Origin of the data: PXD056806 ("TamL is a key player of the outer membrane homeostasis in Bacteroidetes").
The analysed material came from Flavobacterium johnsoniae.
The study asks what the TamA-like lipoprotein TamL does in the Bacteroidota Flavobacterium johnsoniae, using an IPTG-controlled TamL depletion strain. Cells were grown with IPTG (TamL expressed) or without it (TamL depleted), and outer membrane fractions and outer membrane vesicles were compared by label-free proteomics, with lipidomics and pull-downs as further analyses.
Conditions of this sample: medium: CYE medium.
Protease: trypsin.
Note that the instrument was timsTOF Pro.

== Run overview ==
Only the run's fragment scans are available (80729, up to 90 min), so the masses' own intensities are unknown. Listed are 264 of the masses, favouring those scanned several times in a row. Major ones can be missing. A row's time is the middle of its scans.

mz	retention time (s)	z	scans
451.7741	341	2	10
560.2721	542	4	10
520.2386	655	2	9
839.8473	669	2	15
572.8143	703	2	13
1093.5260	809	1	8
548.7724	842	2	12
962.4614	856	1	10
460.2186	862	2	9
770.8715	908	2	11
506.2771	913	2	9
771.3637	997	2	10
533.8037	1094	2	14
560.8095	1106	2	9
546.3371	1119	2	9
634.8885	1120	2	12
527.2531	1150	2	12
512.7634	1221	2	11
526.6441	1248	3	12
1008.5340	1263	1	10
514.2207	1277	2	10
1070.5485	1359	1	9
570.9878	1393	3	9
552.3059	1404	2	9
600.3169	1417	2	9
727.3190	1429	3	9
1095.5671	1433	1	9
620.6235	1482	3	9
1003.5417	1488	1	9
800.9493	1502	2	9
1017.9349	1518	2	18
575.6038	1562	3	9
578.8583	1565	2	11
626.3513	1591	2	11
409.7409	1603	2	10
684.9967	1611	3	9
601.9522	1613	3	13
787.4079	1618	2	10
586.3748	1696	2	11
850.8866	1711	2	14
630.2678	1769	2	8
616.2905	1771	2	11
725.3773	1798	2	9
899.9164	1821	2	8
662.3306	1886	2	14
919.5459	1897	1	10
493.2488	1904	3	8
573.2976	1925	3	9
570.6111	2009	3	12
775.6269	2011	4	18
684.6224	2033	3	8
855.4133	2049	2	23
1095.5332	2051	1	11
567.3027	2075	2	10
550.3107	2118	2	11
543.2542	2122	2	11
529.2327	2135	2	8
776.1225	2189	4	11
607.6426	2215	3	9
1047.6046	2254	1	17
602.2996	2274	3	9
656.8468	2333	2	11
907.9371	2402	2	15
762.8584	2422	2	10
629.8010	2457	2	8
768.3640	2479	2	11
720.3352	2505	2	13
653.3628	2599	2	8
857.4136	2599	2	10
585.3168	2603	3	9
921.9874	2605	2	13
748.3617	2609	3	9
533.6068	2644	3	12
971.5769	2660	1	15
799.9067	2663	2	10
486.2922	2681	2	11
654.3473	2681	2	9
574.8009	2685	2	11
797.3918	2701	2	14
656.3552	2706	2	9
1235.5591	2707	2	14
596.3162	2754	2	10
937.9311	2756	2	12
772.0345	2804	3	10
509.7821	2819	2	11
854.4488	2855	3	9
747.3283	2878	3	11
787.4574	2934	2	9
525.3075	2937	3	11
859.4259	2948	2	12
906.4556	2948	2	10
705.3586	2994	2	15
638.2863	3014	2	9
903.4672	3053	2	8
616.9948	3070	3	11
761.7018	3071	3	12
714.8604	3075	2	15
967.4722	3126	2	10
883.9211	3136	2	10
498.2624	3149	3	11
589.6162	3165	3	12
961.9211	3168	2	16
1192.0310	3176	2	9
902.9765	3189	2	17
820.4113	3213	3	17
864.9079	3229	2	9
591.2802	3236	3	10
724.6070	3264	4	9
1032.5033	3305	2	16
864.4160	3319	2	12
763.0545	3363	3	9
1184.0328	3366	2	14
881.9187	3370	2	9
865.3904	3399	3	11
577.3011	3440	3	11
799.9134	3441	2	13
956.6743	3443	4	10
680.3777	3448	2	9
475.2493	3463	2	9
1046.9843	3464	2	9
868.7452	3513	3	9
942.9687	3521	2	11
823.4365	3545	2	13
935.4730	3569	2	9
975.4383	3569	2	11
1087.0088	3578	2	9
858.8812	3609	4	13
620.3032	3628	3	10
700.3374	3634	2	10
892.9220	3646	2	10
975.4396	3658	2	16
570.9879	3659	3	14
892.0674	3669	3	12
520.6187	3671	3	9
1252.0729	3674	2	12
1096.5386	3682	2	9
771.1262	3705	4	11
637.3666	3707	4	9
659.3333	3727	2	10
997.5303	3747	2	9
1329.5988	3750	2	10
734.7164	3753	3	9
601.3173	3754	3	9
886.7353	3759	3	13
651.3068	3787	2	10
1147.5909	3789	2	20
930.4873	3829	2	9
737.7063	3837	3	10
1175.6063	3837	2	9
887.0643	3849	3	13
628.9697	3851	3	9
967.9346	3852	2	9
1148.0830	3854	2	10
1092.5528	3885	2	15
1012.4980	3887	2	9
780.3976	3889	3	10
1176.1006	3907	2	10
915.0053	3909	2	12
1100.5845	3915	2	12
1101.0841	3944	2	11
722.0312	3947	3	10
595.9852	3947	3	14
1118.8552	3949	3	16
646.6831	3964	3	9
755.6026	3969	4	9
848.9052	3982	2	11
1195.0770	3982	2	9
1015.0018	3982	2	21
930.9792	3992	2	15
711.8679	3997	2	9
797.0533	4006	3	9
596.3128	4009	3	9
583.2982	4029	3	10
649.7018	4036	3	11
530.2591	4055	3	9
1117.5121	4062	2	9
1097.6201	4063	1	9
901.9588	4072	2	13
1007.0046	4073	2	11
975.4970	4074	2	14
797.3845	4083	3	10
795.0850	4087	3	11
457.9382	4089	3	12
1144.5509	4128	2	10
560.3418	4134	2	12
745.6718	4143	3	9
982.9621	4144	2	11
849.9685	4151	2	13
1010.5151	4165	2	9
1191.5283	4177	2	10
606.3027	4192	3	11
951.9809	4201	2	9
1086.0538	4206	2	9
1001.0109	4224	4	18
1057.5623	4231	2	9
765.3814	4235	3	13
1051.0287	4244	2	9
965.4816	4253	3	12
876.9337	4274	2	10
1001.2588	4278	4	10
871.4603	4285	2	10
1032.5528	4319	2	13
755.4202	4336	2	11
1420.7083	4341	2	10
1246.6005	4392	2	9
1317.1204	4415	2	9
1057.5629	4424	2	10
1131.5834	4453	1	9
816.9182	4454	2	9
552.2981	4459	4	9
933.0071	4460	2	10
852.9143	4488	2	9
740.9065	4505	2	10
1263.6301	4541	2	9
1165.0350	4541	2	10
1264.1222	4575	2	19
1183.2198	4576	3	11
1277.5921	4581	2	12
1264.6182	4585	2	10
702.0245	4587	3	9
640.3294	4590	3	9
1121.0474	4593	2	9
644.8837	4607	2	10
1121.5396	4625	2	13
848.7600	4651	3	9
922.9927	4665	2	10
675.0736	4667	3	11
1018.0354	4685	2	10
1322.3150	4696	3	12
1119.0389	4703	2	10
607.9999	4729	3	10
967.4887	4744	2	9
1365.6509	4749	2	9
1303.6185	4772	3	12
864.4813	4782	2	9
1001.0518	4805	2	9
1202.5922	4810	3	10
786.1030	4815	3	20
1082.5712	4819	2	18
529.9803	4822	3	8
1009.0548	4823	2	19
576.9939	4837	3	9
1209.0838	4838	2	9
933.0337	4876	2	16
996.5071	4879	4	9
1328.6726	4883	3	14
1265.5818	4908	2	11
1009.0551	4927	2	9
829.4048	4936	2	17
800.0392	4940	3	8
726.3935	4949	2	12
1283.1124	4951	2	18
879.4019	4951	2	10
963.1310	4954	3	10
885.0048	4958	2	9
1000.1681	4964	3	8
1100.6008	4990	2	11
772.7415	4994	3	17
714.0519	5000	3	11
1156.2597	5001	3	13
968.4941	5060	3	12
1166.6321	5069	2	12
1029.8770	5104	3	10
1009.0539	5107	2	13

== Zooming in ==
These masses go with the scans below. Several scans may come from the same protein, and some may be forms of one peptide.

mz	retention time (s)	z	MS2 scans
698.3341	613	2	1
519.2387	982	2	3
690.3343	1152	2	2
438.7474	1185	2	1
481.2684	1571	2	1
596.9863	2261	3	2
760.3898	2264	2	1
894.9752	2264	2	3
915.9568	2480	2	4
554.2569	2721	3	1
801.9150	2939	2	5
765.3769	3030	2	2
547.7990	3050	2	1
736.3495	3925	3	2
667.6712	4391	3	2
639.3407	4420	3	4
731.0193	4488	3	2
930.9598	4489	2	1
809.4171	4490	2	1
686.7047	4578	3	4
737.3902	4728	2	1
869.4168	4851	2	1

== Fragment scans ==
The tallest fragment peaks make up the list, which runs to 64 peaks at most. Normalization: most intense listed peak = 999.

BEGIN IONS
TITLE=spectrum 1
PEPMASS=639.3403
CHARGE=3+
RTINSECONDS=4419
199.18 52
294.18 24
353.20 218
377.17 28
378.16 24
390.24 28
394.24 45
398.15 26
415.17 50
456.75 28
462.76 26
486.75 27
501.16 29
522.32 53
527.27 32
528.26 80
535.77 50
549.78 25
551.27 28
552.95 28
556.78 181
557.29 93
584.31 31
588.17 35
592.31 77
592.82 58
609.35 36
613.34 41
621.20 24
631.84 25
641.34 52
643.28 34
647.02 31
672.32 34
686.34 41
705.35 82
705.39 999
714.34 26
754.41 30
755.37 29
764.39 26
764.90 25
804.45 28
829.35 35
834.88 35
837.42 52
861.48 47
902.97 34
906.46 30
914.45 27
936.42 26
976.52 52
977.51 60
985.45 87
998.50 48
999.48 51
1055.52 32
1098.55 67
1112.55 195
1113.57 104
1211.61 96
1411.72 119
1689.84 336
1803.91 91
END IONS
Ions assigned: 294.18 -> y2 +FK, 705.39 -> y6, 353.20 -> y6++, 804.45 -> y7 +V, 861.48 -> y8 +G, 976.52 -> y9 +D, 1689.84 -> y14, 390.24 -> b3 +ILY, 641.34 -> b5 +NH, 754.41 -> b6 +L, 1055.52 -> b8 +WD, 528.26 -> b8++, 1112.55 -> b9 +G, 556.78 -> b9++, 1211.61 -> b10 +V, 755.37 -> y13-NH3++, 199.18 -> a2, 613.34 -> a5, 415.17 -> internal-YNH, 551.27 -> internal-NHLW
Candidate: ILYNHLWDGVPSQVFK
Assignment confidence: confident, 99%
Protein: Aconitate hydratase A (Fjoh_1952, A5FII8)

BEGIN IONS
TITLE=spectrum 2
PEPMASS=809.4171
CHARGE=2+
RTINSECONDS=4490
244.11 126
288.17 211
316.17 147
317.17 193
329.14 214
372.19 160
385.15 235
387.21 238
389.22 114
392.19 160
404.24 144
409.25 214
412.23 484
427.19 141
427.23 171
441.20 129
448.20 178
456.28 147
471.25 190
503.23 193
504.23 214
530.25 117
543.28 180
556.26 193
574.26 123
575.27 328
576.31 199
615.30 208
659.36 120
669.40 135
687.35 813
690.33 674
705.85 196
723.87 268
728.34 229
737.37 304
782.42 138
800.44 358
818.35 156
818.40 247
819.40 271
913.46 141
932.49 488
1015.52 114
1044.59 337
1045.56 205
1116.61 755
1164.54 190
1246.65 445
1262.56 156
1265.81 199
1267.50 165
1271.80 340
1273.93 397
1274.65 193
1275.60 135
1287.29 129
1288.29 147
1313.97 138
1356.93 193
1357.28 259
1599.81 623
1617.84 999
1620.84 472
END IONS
Ions assigned: 412.23 -> y4, 543.28 -> y5 +M, 690.33 -> y6 +F, 818.40 -> y7 +Q, 1044.59 -> y9 +LL, 1246.65 -> y11 +MA, 372.19 -> b4, 503.23 -> b5 +M, 574.26 -> b6 +A, 687.35 -> b7 +L, 800.44 -> b8 +L, 556.26 -> b6-H2O, 782.42 -> b8-H2O, 659.36 -> a7, 389.22 -> internal-LQF
Candidate: ATAQMALLQFMHAGK
Assignment confidence: confident, 99%
Protein: Aconitate hydratase A (Fjoh_1952, A5FII8)

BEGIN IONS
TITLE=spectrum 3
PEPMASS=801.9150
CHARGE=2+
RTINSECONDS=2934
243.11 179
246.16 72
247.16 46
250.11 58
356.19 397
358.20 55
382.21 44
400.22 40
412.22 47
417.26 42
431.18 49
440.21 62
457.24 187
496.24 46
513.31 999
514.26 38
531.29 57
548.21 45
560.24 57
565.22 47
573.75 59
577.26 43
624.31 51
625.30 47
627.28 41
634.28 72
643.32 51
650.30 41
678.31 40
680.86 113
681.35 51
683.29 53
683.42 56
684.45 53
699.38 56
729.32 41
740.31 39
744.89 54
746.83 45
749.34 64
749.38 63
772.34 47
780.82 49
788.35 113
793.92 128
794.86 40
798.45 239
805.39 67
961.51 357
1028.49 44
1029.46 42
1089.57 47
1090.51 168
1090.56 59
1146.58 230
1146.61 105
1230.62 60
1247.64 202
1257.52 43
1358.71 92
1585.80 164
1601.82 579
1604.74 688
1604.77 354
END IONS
Ions assigned: 246.16 -> y2 +AR, 513.31 -> y5 +PAV, 683.42 -> y7 +AV, 798.45 -> y8 +D, 961.51 -> y9 +Y, 1089.57 -> y10 +Q, 1146.58 -> y11 +G, 1247.64 -> y12 +T, 624.31 -> y12++, 680.86 -> y13++ +L, 744.89 -> y14++ +Q, 243.11 -> b2 +NQ, 356.19 -> b3 +L, 457.24 -> b4 +T, 514.26 -> b5 +G, 805.39 -> b7 +QY, 1090.51 -> b10 +DAV, 1230.62 -> y12-NH3, 440.21 -> b4-NH3, 496.24 -> b5-H2O, 625.30 -> b6-NH3, 788.35 -> b7-NH3, 400.22 -> internal-QLTG
Candidate: NQLTGQYDAVPAVAR
Assignment confidence: confident, 99%
Protein: Aconitate hydratase A (Fjoh_1952, A5FII8)

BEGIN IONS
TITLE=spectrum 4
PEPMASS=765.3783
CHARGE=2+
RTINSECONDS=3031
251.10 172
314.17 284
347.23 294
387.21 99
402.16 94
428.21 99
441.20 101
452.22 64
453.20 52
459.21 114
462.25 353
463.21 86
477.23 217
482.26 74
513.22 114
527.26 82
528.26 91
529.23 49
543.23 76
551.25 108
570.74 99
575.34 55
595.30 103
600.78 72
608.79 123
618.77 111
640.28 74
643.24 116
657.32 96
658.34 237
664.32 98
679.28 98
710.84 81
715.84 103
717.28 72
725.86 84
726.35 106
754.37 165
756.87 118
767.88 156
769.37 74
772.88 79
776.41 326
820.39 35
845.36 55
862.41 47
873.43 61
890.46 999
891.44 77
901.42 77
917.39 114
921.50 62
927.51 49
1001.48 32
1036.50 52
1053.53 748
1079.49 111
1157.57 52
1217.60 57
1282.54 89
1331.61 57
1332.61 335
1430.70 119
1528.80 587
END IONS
Ions assigned: 347.23 -> y3 +LSK, 462.25 -> y4 +D, 575.34 -> y5 +L, 776.41 -> y7 +SN, 890.46 -> y8 +N, 1053.53 -> y9 +Y, 527.26 -> y9++, 608.79 -> y10++ +Y, 1331.61 -> y11 +D, 1430.70 -> y12 +V, 715.84 -> y12++, 314.17 -> b3 +VVD, 477.23 -> b4 +Y, 873.43 -> y8-NH3, 1036.50 -> y9-NH3, 756.87 -> parent-NH3++
Candidate: VVDYYNSNLDLSK
Assignment confidence: confident, 99%
Protein: DegT/DnrJ/EryC1/StrS aminotransferase (Fjoh_0323, A5FN57)

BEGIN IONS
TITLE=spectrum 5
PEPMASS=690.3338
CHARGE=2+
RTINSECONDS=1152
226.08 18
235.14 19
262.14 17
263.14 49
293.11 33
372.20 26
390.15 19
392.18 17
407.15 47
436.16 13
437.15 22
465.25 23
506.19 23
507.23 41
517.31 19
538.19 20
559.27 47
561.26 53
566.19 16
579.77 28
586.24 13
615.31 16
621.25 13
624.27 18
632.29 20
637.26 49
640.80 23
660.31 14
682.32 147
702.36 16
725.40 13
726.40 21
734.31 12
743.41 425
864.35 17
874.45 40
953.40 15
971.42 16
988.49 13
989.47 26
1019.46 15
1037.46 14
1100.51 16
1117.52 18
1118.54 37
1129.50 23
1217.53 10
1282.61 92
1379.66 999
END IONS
Ions assigned: 262.14 -> y2 +DK, 517.31 -> y4 +RV, 743.41 -> y6 +PE, 372.20 -> y6++, 874.45 -> y7 +M, 988.49 -> y8 +N, 1117.52 -> y9 +E, 559.27 -> y9++, 640.80 -> y10++ +Y, 263.14 -> b2 +VY, 392.18 -> b3 +E, 637.26 -> b5 +NM, 734.31 -> b6 +P, 1019.46 -> b8 +ER, 1118.54 -> b9 +V, 725.40 -> y6-H2O, 632.29 -> y10-NH3++, 1100.51 -> b9-H2O, 1379.66 -> parent, 407.15 -> internal-YEN, 538.19 -> internal-YENM
Candidate: VYENMPERVDK
Assignment confidence: confident, 99%
Protein: Aconitate hydratase A (Fjoh_1952, A5FII8)

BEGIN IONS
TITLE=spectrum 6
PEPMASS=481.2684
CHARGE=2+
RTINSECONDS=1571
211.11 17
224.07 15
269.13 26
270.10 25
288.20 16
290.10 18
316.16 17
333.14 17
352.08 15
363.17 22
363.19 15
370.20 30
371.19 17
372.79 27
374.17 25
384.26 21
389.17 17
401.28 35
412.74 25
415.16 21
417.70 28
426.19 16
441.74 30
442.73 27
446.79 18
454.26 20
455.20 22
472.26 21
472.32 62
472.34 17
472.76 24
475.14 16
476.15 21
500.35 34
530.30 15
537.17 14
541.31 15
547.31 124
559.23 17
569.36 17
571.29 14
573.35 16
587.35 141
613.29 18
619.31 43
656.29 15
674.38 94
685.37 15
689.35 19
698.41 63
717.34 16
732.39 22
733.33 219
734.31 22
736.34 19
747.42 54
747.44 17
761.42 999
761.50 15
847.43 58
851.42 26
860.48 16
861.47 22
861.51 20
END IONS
Ions assigned: 288.20 -> y2 +IR, 401.28 -> y3 +I, 472.32 -> y4 +A, 587.35 -> y5 +D, 674.38 -> y6 +S, 761.42 -> y7 +S, 860.48 -> y8 +V, 384.26 -> y3-NH3, 472.26 -> parent-H2O++, 472.76 -> parent-NH3++, 290.10 -> internal-SSD, 389.17 -> internal-VSSD
Candidate: TVSSDAIIR
Assignment confidence: confident, 99%
Protein: CBS domain-containing protein (SAMN05444388_101878, A0A1M5HIM7)

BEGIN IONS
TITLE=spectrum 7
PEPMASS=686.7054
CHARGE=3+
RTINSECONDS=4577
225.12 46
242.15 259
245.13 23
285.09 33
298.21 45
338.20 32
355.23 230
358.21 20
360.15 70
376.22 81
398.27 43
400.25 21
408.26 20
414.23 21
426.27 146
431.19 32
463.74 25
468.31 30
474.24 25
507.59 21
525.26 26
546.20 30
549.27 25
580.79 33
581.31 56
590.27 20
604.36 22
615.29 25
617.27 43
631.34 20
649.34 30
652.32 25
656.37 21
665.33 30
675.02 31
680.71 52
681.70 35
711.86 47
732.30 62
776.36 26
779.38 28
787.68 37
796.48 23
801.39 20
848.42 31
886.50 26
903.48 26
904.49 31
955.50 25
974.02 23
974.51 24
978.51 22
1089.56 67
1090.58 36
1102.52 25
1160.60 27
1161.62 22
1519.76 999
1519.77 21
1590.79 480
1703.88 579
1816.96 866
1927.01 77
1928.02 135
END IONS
Ions assigned: 376.22 -> y4, 903.48 -> y9, 1089.56 -> y10 +W, 1160.60 -> y11 +A, 711.86 -> y13++ +FD, 1519.76 -> y14 +P, 1590.79 -> y15 +A, 1703.88 -> y16 +L, 1816.96 -> y17 +L, 242.15 -> b2 +LQ, 355.23 -> b3 +L, 468.31 -> b4 +L, 358.21 -> y4-H2O, 1927.01 -> y18-H2O, 1928.02 -> y18-NH3, 225.12 -> b2-NH3, 338.20 -> b3-NH3, 680.71 -> parent-H2O+++, 245.13 -> internal-PF, 298.21 -> internal-LLA, 360.15 -> internal-PFD, 426.27 -> internal-QLLA, 431.19 -> internal-APFD, 617.27 -> internal-PFDAW, 732.30 -> internal-PFDAWD
Candidate: LQLLAPFDAWDGKNITGAK
Assignment confidence: confident, 99%
Protein: Aconitate hydratase A (Fjoh_1952, A5FII8)

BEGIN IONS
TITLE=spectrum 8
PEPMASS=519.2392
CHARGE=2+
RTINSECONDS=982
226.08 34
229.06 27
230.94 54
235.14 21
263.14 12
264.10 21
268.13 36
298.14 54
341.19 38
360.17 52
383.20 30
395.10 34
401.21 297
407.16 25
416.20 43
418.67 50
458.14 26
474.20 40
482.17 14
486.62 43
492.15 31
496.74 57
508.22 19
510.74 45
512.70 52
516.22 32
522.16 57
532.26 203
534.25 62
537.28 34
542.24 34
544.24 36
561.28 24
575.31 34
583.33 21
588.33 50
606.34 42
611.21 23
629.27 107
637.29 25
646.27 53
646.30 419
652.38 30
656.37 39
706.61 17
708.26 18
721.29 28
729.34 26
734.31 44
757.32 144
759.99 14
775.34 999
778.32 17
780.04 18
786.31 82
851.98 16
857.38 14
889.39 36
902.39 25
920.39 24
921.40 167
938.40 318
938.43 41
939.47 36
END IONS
Against scan 5, this peptide measures about 342.19 Da lighter. Recurring here: that scan's b2 and b6. Shifted by that mass: that scan's y6 to 401.21 (y3 here), y7 to 532.26 (y4 here), y8 to 646.30 (y5 here), y9 to 775.34 (y6 here).
Ions assigned: 401.21 -> y3 +PER, 532.26 -> y4 +M, 646.30 -> y5 +N, 775.34 -> y6 +E, 938.40 -> y7 +Y, 263.14 -> b2 +VY, 734.31 -> b6, 383.20 -> y3-H2O, 629.27 -> y5-NH3, 757.32 -> y6-H2O, 920.39 -> y7-H2O, 235.14 -> a2
Candidate: VYENMPER
Assignment confidence: confident, 99%
Protein: Aconitate hydratase A (Fjoh_1952, A5FII8)

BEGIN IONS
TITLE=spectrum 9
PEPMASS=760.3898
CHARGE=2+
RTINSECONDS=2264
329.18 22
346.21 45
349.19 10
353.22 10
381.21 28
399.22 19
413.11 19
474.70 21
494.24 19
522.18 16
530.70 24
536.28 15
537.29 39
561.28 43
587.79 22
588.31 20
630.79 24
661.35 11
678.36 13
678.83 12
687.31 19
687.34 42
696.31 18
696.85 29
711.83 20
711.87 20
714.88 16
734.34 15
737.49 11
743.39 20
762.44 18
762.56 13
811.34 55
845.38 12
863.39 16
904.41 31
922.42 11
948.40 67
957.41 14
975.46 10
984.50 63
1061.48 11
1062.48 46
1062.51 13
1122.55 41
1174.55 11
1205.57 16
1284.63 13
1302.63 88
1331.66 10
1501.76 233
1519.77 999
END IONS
Ions assigned: 346.21 -> y3 +QAK, 984.50 -> y8, 561.28 -> y9++ +H, 661.35 -> y11++ +TV, 711.87 -> y12++ +T, 399.22 -> b4, 536.28 -> b5 +H, 696.31 -> b6 +C[Carbamidomethyl], 811.34 -> b7 +D, 948.40 -> b8 +H, 474.70 -> b8++, 1061.48 -> b9 +L, 1174.55 -> b10 +I, 587.79 -> b10++, 1302.63 -> b11 +Q, 687.34 -> b12++ +A, 329.18 -> y3-NH3, 381.21 -> b4-H2O, 1284.63 -> b11-H2O, 678.83 -> b12-NH3++, 1519.77 -> parent
Candidate: PTTVHC[Carbamidomethyl]DHLIQAK
Assignment confidence: confident, 99%
Protein: Aconitate hydratase A (Fjoh_1952, A5FII8)

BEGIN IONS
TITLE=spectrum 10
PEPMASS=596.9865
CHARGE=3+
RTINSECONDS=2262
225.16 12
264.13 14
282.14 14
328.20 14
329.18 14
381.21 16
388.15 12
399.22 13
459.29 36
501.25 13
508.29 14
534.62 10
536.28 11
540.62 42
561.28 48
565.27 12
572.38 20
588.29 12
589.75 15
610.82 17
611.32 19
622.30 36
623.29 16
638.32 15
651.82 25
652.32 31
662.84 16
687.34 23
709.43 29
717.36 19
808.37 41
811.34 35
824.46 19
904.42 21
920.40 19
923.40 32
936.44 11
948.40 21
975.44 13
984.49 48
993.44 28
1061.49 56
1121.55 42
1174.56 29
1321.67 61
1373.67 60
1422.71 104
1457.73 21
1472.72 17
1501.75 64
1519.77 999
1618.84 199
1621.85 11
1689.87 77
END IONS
Ions assigned: 459.29 -> y4, 572.38 -> y5 +L, 709.43 -> y6 +H, 824.46 -> y7 +D, 984.49 -> y8 +C[Carbamidomethyl], 1121.55 -> y9 +H, 561.28 -> y9++, 610.82 -> y10++ +V, 1321.67 -> y11 +T, 1422.71 -> y12 +T, 1519.77 -> y13 +P, 1618.84 -> y14 +V, 1689.87 -> y15 +A, 328.20 -> y3-H2O, 329.18 -> y3-NH3, 1501.75 -> y13-H2O, 536.28 -> internal-PTTVH, 611.32 -> y10++ isotope
Candidate: VAVPTTVHC[Carbamidomethyl]DHLIQAK
Assignment confidence: confident, 99%
Protein: Aconitate hydratase A (Fjoh_1952, A5FII8)

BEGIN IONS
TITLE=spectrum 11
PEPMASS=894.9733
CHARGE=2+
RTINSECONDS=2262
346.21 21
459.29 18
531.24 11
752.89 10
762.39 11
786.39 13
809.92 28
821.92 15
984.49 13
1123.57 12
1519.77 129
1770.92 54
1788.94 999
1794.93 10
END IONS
Same neutral mass as scan 10, in a different charge state and at about the same time. The peaks in common include that scan's y4, y8 and y13.
Ions assigned: 346.21 -> y3 +QAK, 459.29 -> y4 +I, 984.49 -> y8, 1519.77 -> y13, 809.92 -> y14++ +V, 786.39 -> b14++, 821.92 -> b15++ +A, 1788.94 -> parent
Candidate: VAVPTTVHC[Carbamidomethyl]DHLIQAK
Assignment confidence: fairly confident, 90%
Protein: Aconitate hydratase A (Fjoh_1952, A5FII8)

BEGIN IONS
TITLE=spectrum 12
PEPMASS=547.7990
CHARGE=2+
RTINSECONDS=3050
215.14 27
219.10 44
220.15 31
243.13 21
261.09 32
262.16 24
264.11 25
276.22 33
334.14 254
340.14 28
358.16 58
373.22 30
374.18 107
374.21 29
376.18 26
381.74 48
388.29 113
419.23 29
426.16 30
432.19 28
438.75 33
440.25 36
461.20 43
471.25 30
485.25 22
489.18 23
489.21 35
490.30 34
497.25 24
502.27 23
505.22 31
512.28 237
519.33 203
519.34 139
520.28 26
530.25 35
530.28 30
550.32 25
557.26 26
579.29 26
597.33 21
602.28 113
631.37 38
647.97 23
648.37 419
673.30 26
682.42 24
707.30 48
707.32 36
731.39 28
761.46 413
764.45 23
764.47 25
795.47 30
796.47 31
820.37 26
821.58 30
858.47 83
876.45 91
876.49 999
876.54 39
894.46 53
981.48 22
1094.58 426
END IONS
Ions assigned: 388.29 -> y3 +IKK, 519.34 -> y4 +M, 648.37 -> y5 +E, 761.46 -> y6 +I, 876.49 -> y7 +D, 438.75 -> y7++, 512.28 -> y8++ +F, 334.14 -> b3 +AFD, 707.30 -> b6 +IEM, 858.47 -> y7-H2O, 261.09 -> internal-EM, 374.18 -> internal-IEM, 502.27 -> internal-EMIK
Candidate: AFDIEMIKK
Assignment confidence: confident, 99%
Protein: Aconitate hydratase A (Fjoh_1952, A5FII8)

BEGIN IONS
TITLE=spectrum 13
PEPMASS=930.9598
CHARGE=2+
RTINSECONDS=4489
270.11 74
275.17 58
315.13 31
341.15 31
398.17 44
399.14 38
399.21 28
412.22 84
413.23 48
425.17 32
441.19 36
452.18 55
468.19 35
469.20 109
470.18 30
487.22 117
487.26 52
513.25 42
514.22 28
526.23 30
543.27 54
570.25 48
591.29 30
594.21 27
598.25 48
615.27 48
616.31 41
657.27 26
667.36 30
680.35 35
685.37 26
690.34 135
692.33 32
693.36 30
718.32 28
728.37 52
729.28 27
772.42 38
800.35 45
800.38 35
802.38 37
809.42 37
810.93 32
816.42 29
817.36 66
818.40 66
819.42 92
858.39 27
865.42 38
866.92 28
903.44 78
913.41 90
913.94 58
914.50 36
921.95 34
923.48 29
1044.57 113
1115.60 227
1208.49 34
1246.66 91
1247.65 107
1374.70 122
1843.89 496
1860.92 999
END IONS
Against scan 2, this peptide measures about 243.09 Da heavier. The peaks in common include scan 2's y4, y5, y6, y7, y9 and y11. Moved by the same mass: that scan's b4 to 615.27 (b6 here), b6 to 817.36 (b8 here).
Ions assigned: 275.17 -> y3 +AGK, 412.22 -> y4 +H, 543.27 -> y5 +M, 690.34 -> y6 +F, 818.40 -> y7 +Q, 1044.57 -> y9 +LL, 1115.60 -> y10 +A, 1246.66 -> y11 +M, 1374.70 -> y12 +Q, 809.42 -> y15++ +ATA, 866.92 -> y16++ +D, 315.13 -> b3 +QDA, 487.22 -> b5 +TA, 615.27 -> b6 +Q, 817.36 -> b8 +MA, 398.17 -> b4-H2O, 399.14 -> b4-NH3, 469.20 -> b5-H2O, 470.18 -> b5-NH3, 598.25 -> b6-NH3, 729.28 -> b7-NH3, 913.41 -> b9-NH3, 921.95 -> parent-H2O++, 1860.92 -> parent, 1247.65 -> y11 isotope
Candidate: QDATAQMALLQFMHAGK
Assignment confidence: confident, 99%
Protein: Aconitate hydratase A (Fjoh_1952, A5FII8)

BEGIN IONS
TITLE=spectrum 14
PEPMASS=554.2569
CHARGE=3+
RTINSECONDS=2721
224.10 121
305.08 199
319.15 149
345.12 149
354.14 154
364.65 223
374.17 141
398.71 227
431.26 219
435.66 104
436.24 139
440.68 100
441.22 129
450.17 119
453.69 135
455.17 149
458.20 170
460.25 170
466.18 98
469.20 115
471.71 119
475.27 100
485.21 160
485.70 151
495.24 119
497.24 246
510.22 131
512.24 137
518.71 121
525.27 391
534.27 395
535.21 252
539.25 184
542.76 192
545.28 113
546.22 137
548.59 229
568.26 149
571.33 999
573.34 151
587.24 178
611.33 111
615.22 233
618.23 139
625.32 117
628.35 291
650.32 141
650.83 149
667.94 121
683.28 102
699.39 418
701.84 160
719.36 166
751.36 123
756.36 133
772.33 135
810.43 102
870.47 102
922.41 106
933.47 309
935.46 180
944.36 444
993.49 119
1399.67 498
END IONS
Ions assigned: 571.33 -> y4, 628.35 -> y5 +G, 699.39 -> y6 +A, 933.47 -> y8 +SM[Oxidation], 1399.67 -> y12, 615.22 -> b5, 364.65 -> b6++ +I, 611.33 -> y5-NH3, 345.12 -> b3-H2O, 944.36 -> b8-H2O, 548.59 -> parent-NH3+++
Candidate: C[Carbamidomethyl]TTDHISM[Oxidation]AGPWLR
Assignment confidence: fairly confident, 90%
Protein: Aconitate hydratase A (Fjoh_1952, A5FII8)

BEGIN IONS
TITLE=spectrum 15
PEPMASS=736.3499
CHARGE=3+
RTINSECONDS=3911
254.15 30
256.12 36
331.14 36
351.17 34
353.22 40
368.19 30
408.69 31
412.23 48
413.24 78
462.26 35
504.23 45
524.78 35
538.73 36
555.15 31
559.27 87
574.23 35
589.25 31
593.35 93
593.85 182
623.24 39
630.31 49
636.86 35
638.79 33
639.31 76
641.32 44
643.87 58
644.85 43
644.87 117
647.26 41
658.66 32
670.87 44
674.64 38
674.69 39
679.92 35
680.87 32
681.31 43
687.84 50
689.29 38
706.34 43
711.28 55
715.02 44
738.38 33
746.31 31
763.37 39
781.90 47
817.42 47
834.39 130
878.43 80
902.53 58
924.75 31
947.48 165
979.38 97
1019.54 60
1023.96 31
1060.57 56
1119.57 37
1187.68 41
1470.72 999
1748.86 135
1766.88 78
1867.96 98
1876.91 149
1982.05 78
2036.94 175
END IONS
Ions assigned: 412.23 -> y4, 559.27 -> y5 +M[Oxidation], 706.34 -> y6 +F, 834.39 -> y7 +Q, 947.48 -> y8 +L, 1060.57 -> y9 +L, 781.90 -> y14++, 817.42 -> y15++ +A, 1748.86 -> y16 +D, 1876.91 -> y17 +Q, 2036.94 -> y18 +C[Carbamidomethyl], 331.14 -> b3 +VAC[Carbamidomethyl], 574.23 -> b5 +QD, 746.31 -> b7 +AT, 715.02 -> parent-CH4SO+++
Candidate: VAC[Carbamidomethyl]QDATAQMALLQFM[Oxidation]HAGK
Assignment confidence: confident, 99%
Protein: Aconitate hydratase A (Fjoh_1952, A5FII8)

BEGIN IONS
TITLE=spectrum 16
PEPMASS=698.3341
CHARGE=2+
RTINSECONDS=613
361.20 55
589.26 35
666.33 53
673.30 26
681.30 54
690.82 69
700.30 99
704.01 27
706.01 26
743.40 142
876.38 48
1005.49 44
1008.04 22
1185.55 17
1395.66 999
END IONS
Ions assigned: 361.20 -> y3 +VDK, 743.40 -> y6 +PER, 589.26 -> b5-CH4SO, 1185.55 -> b10-CH4SO, 1395.66 -> parent
Candidate: VYENM[Oxidation]PERVDK
Assignment confidence: tentative, 60%
Protein: Aconitate hydratase A (Fjoh_1952, A5FII8), if the peptide is right

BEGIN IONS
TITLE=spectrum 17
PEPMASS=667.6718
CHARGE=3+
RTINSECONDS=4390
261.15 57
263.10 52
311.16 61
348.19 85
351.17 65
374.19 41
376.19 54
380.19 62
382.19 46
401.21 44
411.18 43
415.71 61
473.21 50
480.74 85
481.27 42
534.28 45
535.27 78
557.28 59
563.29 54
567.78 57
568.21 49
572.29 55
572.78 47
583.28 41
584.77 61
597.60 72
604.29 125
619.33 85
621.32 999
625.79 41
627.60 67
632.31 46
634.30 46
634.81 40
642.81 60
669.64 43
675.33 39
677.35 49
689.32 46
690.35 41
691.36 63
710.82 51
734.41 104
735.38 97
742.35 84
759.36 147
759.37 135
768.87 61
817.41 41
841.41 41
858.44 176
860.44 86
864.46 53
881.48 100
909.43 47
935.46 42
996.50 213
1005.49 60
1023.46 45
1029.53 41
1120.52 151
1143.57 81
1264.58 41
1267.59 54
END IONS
Ions assigned: 261.15 -> y2 +NK, 348.19 -> y3 +S, 534.28 -> y5 +SV, 621.32 -> y6 +S, 311.16 -> y6++, 734.41 -> y7 +L, 881.48 -> y8 +F, 996.50 -> y9 +D, 1143.57 -> y10 +F, 572.29 -> y10++, 759.37 -> b7, 380.19 -> b7++, 858.44 -> b8 +V, 1005.49 -> b9 +F, 1120.52 -> b10 +D, 1267.59 -> b11 +F, 634.30 -> b11++, 604.29 -> y6-NH3, 864.46 -> y8-NH3, 563.29 -> y10-H2O++, 677.35 -> y12-H2O++, 742.35 -> b7-NH3, 841.41 -> b8-NH3, 625.79 -> b11-NH3++, 768.87 -> b14-H2O++, 263.10 -> internal-FD, 376.19 -> internal-EVF
Candidate: AKTQSNEVFDFLSSVSNK
Assignment confidence: confident, 99%
Protein: Aconitate hydratase A (Fjoh_1952, A5FII8)

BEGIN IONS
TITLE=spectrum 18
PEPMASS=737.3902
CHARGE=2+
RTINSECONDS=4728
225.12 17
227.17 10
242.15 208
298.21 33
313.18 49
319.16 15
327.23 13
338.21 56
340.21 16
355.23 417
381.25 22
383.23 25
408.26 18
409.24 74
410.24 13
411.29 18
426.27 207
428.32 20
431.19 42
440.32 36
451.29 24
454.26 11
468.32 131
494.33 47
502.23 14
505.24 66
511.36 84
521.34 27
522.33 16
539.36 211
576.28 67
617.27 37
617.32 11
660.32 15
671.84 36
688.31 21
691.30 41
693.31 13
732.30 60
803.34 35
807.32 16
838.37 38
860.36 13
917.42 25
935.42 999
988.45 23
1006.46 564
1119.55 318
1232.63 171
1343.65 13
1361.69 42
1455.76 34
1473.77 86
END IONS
Relative to scan 7, the neutral mass is about 584.33 Da lighter. The peaks in common include that scan's b2, b3 and b4. Shifted by that mass: scan 7's y10 to 505.24 (y4 here), y11 to 576.28 (y5 here), y14 to 935.42 (y8 here), y15 to 1006.46 (y9 here), y16 to 1119.55 (y10 here).
Ions assigned: 319.16 -> y3 +DGK, 505.24 -> y4 +W, 576.28 -> y5 +A, 691.30 -> y6 +D, 838.37 -> y7 +F, 935.42 -> y8 +P, 1006.46 -> y9 +A, 1119.55 -> y10 +L, 1232.63 -> y11 +L, 242.15 -> b2 +LQ, 355.23 -> b3 +L, 468.32 -> b4 +L, 539.36 -> b5 +A, 917.42 -> y8-H2O, 988.45 -> y9-H2O, 1343.65 -> y12-NH3, 671.84 -> y12-H2O++, 225.12 -> b2-NH3, 338.21 -> b3-NH3, 451.29 -> b4-NH3, 522.33 -> b5-NH3, 327.23 -> a3, 440.32 -> a4, 511.36 -> a5, 1473.77 -> parent, 227.17 -> internal-LL, 298.21 -> internal-LLA, 426.27 -> internal-QLLA, 431.19 -> internal-APFD, 617.27 -> internal-PFDAW, 732.30 -> internal-PFDAWD
Candidate: LQLLAPFDAWDGK
Assignment confidence: confident, 99%
Protein: Aconitate hydratase A (Fjoh_1952, A5FII8)

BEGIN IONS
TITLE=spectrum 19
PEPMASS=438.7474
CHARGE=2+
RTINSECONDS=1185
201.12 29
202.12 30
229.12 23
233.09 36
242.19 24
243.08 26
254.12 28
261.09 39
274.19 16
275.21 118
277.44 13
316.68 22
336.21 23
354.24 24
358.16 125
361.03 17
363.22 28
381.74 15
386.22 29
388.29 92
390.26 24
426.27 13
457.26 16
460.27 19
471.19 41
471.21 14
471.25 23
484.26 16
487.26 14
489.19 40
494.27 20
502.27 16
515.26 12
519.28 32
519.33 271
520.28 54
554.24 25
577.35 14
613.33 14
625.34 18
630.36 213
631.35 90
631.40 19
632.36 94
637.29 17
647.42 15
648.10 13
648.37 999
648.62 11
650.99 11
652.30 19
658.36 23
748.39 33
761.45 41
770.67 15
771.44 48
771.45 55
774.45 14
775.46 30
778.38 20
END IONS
Relative to scan 12, the neutral mass is about 218.10 Da lighter. Recurring here: scan 12's y3, y4, y5 and y6. Moved by the same mass: that scan's b6 to 489.19 (b4 here).
Ions assigned: 275.21 -> y2 +KK, 388.29 -> y3 +I, 519.33 -> y4 +M, 648.37 -> y5 +E, 761.45 -> y6 +I, 229.12 -> b2 +DI, 358.16 -> b3 +E, 489.19 -> b4 +M, 630.36 -> y5-H2O, 631.35 -> y5-NH3, 471.19 -> b4-H2O, 243.08 -> internal-EM-H2O, 261.09 -> internal-EM, 487.26 -> internal-IEMI
Candidate: DIEMIKK
Assignment confidence: confident, 98%
Protein: Aconitate hydratase A (Fjoh_1952, A5FII8)

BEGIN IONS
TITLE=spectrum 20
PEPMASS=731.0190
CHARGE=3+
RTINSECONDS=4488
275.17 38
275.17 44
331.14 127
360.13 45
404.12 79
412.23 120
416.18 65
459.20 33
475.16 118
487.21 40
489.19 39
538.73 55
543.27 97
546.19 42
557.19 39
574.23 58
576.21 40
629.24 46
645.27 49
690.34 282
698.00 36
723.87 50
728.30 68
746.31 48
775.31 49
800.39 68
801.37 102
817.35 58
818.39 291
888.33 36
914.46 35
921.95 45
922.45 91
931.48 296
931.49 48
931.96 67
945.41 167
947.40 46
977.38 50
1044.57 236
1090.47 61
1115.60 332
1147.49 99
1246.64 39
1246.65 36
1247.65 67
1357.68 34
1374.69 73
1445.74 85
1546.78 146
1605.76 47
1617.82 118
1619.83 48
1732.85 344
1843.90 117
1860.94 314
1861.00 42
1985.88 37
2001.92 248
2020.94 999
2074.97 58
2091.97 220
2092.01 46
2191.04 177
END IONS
Compared with scan 15, the neutral mass is about 15.99 Da lighter. Shared peaks include scan 15's b3, b5, b7 and y4. Shifted by that mass: scan 15's y5 to 543.27, y6 to 690.34, y7 to 818.39, y8 to 931.48, y9 to 1044.57.
Ions assigned: 275.17 -> y3 +AGK, 412.23 -> y4 +H, 543.27 -> y5 +M, 690.34 -> y6 +F, 818.39 -> y7 +Q, 931.48 -> y8 +L, 1044.57 -> y9 +L, 1115.60 -> y10 +A, 1246.65 -> y11 +M, 1374.69 -> y12 +Q, 1445.74 -> y13 +A, 1546.78 -> y14 +T, 1617.82 -> y15 +A, 1732.85 -> y16 +D, 1860.94 -> y17 +Q, 2020.94 -> y18 +C[Carbamidomethyl], 2091.97 -> y19 +A, 698.00 -> y19+++, 331.14 -> b3 +VAC[Carbamidomethyl], 459.20 -> b4 +Q, 574.23 -> b5 +D, 645.27 -> b6 +A, 746.31 -> b7 +T, 817.35 -> b8 +A, 945.41 -> b9 +Q, 1147.49 -> b11 +MA, 801.37 -> y7-NH3, 914.46 -> y8-NH3, 1357.68 -> y12-NH3, 1843.90 -> y17-NH3, 921.95 -> y17-H2O++, 922.45 -> y17-NH3++, 2074.97 -> y19-NH3, 728.30 -> b7-H2O, 2191.04 -> parent, 360.13 -> internal-AC[Carbamidomethyl]Q, 404.12 -> internal-C[Carbamidomethyl]QD, 416.18 -> internal-FMH, 475.16 -> internal-AC[Carbamidomethyl]QD, 487.21 -> internal-FMHA
Candidate: VAC[Carbamidomethyl]QDATAQMALLQFMHAGK
Assignment confidence: confident, 99%
Protein: Aconitate hydratase A (Fjoh_1952, A5FII8)

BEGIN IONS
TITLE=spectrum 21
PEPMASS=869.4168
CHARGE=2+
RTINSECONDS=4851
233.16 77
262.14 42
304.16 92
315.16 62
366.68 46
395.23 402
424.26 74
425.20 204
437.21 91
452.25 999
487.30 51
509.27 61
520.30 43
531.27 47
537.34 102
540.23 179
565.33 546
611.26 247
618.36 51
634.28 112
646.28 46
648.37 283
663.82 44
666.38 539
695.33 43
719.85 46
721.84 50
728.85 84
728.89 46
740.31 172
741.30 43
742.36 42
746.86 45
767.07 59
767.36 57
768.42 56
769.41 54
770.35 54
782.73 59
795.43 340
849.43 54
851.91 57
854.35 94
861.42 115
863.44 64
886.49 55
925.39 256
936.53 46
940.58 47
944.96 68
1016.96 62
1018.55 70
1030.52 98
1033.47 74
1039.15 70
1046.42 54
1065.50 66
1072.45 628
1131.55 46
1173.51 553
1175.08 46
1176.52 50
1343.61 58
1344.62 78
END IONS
Ions assigned: 262.14 -> y2 +DK, 425.20 -> y3 +Y, 540.23 -> y4 +D, 611.26 -> y5 +A, 740.31 -> y6 +E, 854.35 -> y7 +N, 925.39 -> y8 +A, 1072.45 -> y9 +F, 1173.51 -> y10 +T, 1343.61 -> y12 +GL, 728.85 -> y13++ +L, 395.23 -> b4, 452.25 -> b5 +G, 565.33 -> b6 +L, 666.38 -> b7 +T, 719.85 -> y13-H2O++, 648.37 -> b7-H2O, 795.43 -> b8-H2O, 537.34 -> a6, 1344.62 -> y12 isotope
Candidate: [Gln->pyro-Glu]-QGLLGLTFANEADYDK
Assignment confidence: confident, 99%
Protein: Aconitate hydratase A (Fjoh_1952, A5FII8)

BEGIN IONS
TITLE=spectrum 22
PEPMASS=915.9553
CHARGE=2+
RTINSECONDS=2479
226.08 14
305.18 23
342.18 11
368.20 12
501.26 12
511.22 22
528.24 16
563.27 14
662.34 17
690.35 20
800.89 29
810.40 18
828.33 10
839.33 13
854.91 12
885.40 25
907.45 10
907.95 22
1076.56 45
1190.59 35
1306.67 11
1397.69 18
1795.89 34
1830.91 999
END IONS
Ions assigned: 305.18 -> y3 +TGK, 563.27 -> y5 +EE, 662.34 -> y6 +V, 1190.59 -> y11, 342.18 -> b3 +NVQ, 528.24 -> b5 +DA, 885.40 -> b8 +IDE, 1397.69 -> b13, 800.89 -> y15-NH3++, 511.22 -> b5-NH3, 690.35 -> b13-H2O++, 907.45 -> parent-NH3++, 1830.91 -> parent, 907.95 -> parent-NH3++ isotope
Candidate: NVQDAIDEGKVVEETGK
Assignment confidence: confident, 99%
Protein: Sulfate adenylyltransferase subunit 2 (SAMN05444388_101436, A0A1B2TXX3)

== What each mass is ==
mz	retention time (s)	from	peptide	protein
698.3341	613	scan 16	VYENM[Oxidation]PERVDK (uncertain)	Aconitate hydratase A (A5FII8), if the peptide is right
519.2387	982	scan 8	VYENMPER	Aconitate hydratase A (A5FII8)
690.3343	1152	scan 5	VYENMPERVDK	Aconitate hydratase A (A5FII8)
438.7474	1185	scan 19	DIEMIKK	Aconitate hydratase A (A5FII8)
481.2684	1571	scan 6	TVSSDAIIR	CBS domain-containing protein (A0A1M5HIM7)
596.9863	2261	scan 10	VAVPTTVHC[Carbamidomethyl]DHLIQAK	Aconitate hydratase A (A5FII8)
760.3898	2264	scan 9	PTTVHC[Carbamidomethyl]DHLIQAK	Aconitate hydratase A (A5FII8)
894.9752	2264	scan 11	VAVPTTVHC[Carbamidomethyl]DHLIQAK	Aconitate hydratase A (A5FII8)
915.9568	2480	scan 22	NVQDAIDEGKVVEETGK	Sulfate adenylyltransferase subunit 2 (A0A1B2TXX3)
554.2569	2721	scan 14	C[Carbamidomethyl]TTDHISM[Oxidation]AGPWLR	Aconitate hydratase A (A5FII8)
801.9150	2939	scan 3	NQLTGQYDAVPAVAR	Aconitate hydratase A (A5FII8)
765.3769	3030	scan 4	VVDYYNSNLDLSK	DegT/DnrJ/EryC1/StrS aminotransferase (A5FN57)
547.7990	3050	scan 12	AFDIEMIKK	Aconitate hydratase A (A5FII8)
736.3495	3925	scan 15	VAC[Carbamidomethyl]QDATAQMALLQFM[Oxidation]HAGK	Aconitate hydratase A (A5FII8)
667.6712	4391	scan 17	AKTQSNEVFDFLSSVSNK	Aconitate hydratase A (A5FII8)
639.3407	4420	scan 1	ILYNHLWDGVPSQVFK	Aconitate hydratase A (A5FII8)
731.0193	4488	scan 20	VAC[Carbamidomethyl]QDATAQMALLQFMHAGK	Aconitate hydratase A (A5FII8)
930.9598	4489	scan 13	QDATAQMALLQFMHAGK	Aconitate hydratase A (A5FII8)
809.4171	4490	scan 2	ATAQMALLQFMHAGK	Aconitate hydratase A (A5FII8)
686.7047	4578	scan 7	LQLLAPFDAWDGKNITGAK	Aconitate hydratase A (A5FII8)
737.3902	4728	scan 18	LQLLAPFDAWDGK	Aconitate hydratase A (A5FII8)
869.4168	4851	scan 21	[Gln->pyro-Glu]-QGLLGLTFANEADYDK	Aconitate hydratase A (A5FII8)

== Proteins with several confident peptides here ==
- Scans 1, 2, 3, 5, 7, 8, 9, 10, 11, 12, 13, 14, 15, 17, 18, 19, 20 and 21: 16 peptides of Aconitate hydratase A (Fjoh_1952, A5FII8). These scans cover residues 13-32, 47-62, 75-94, 97-112, 122-139, 550-568, 577-590, 619-633 and 687-702 of its 765 residues. Scan 16 may belong here too.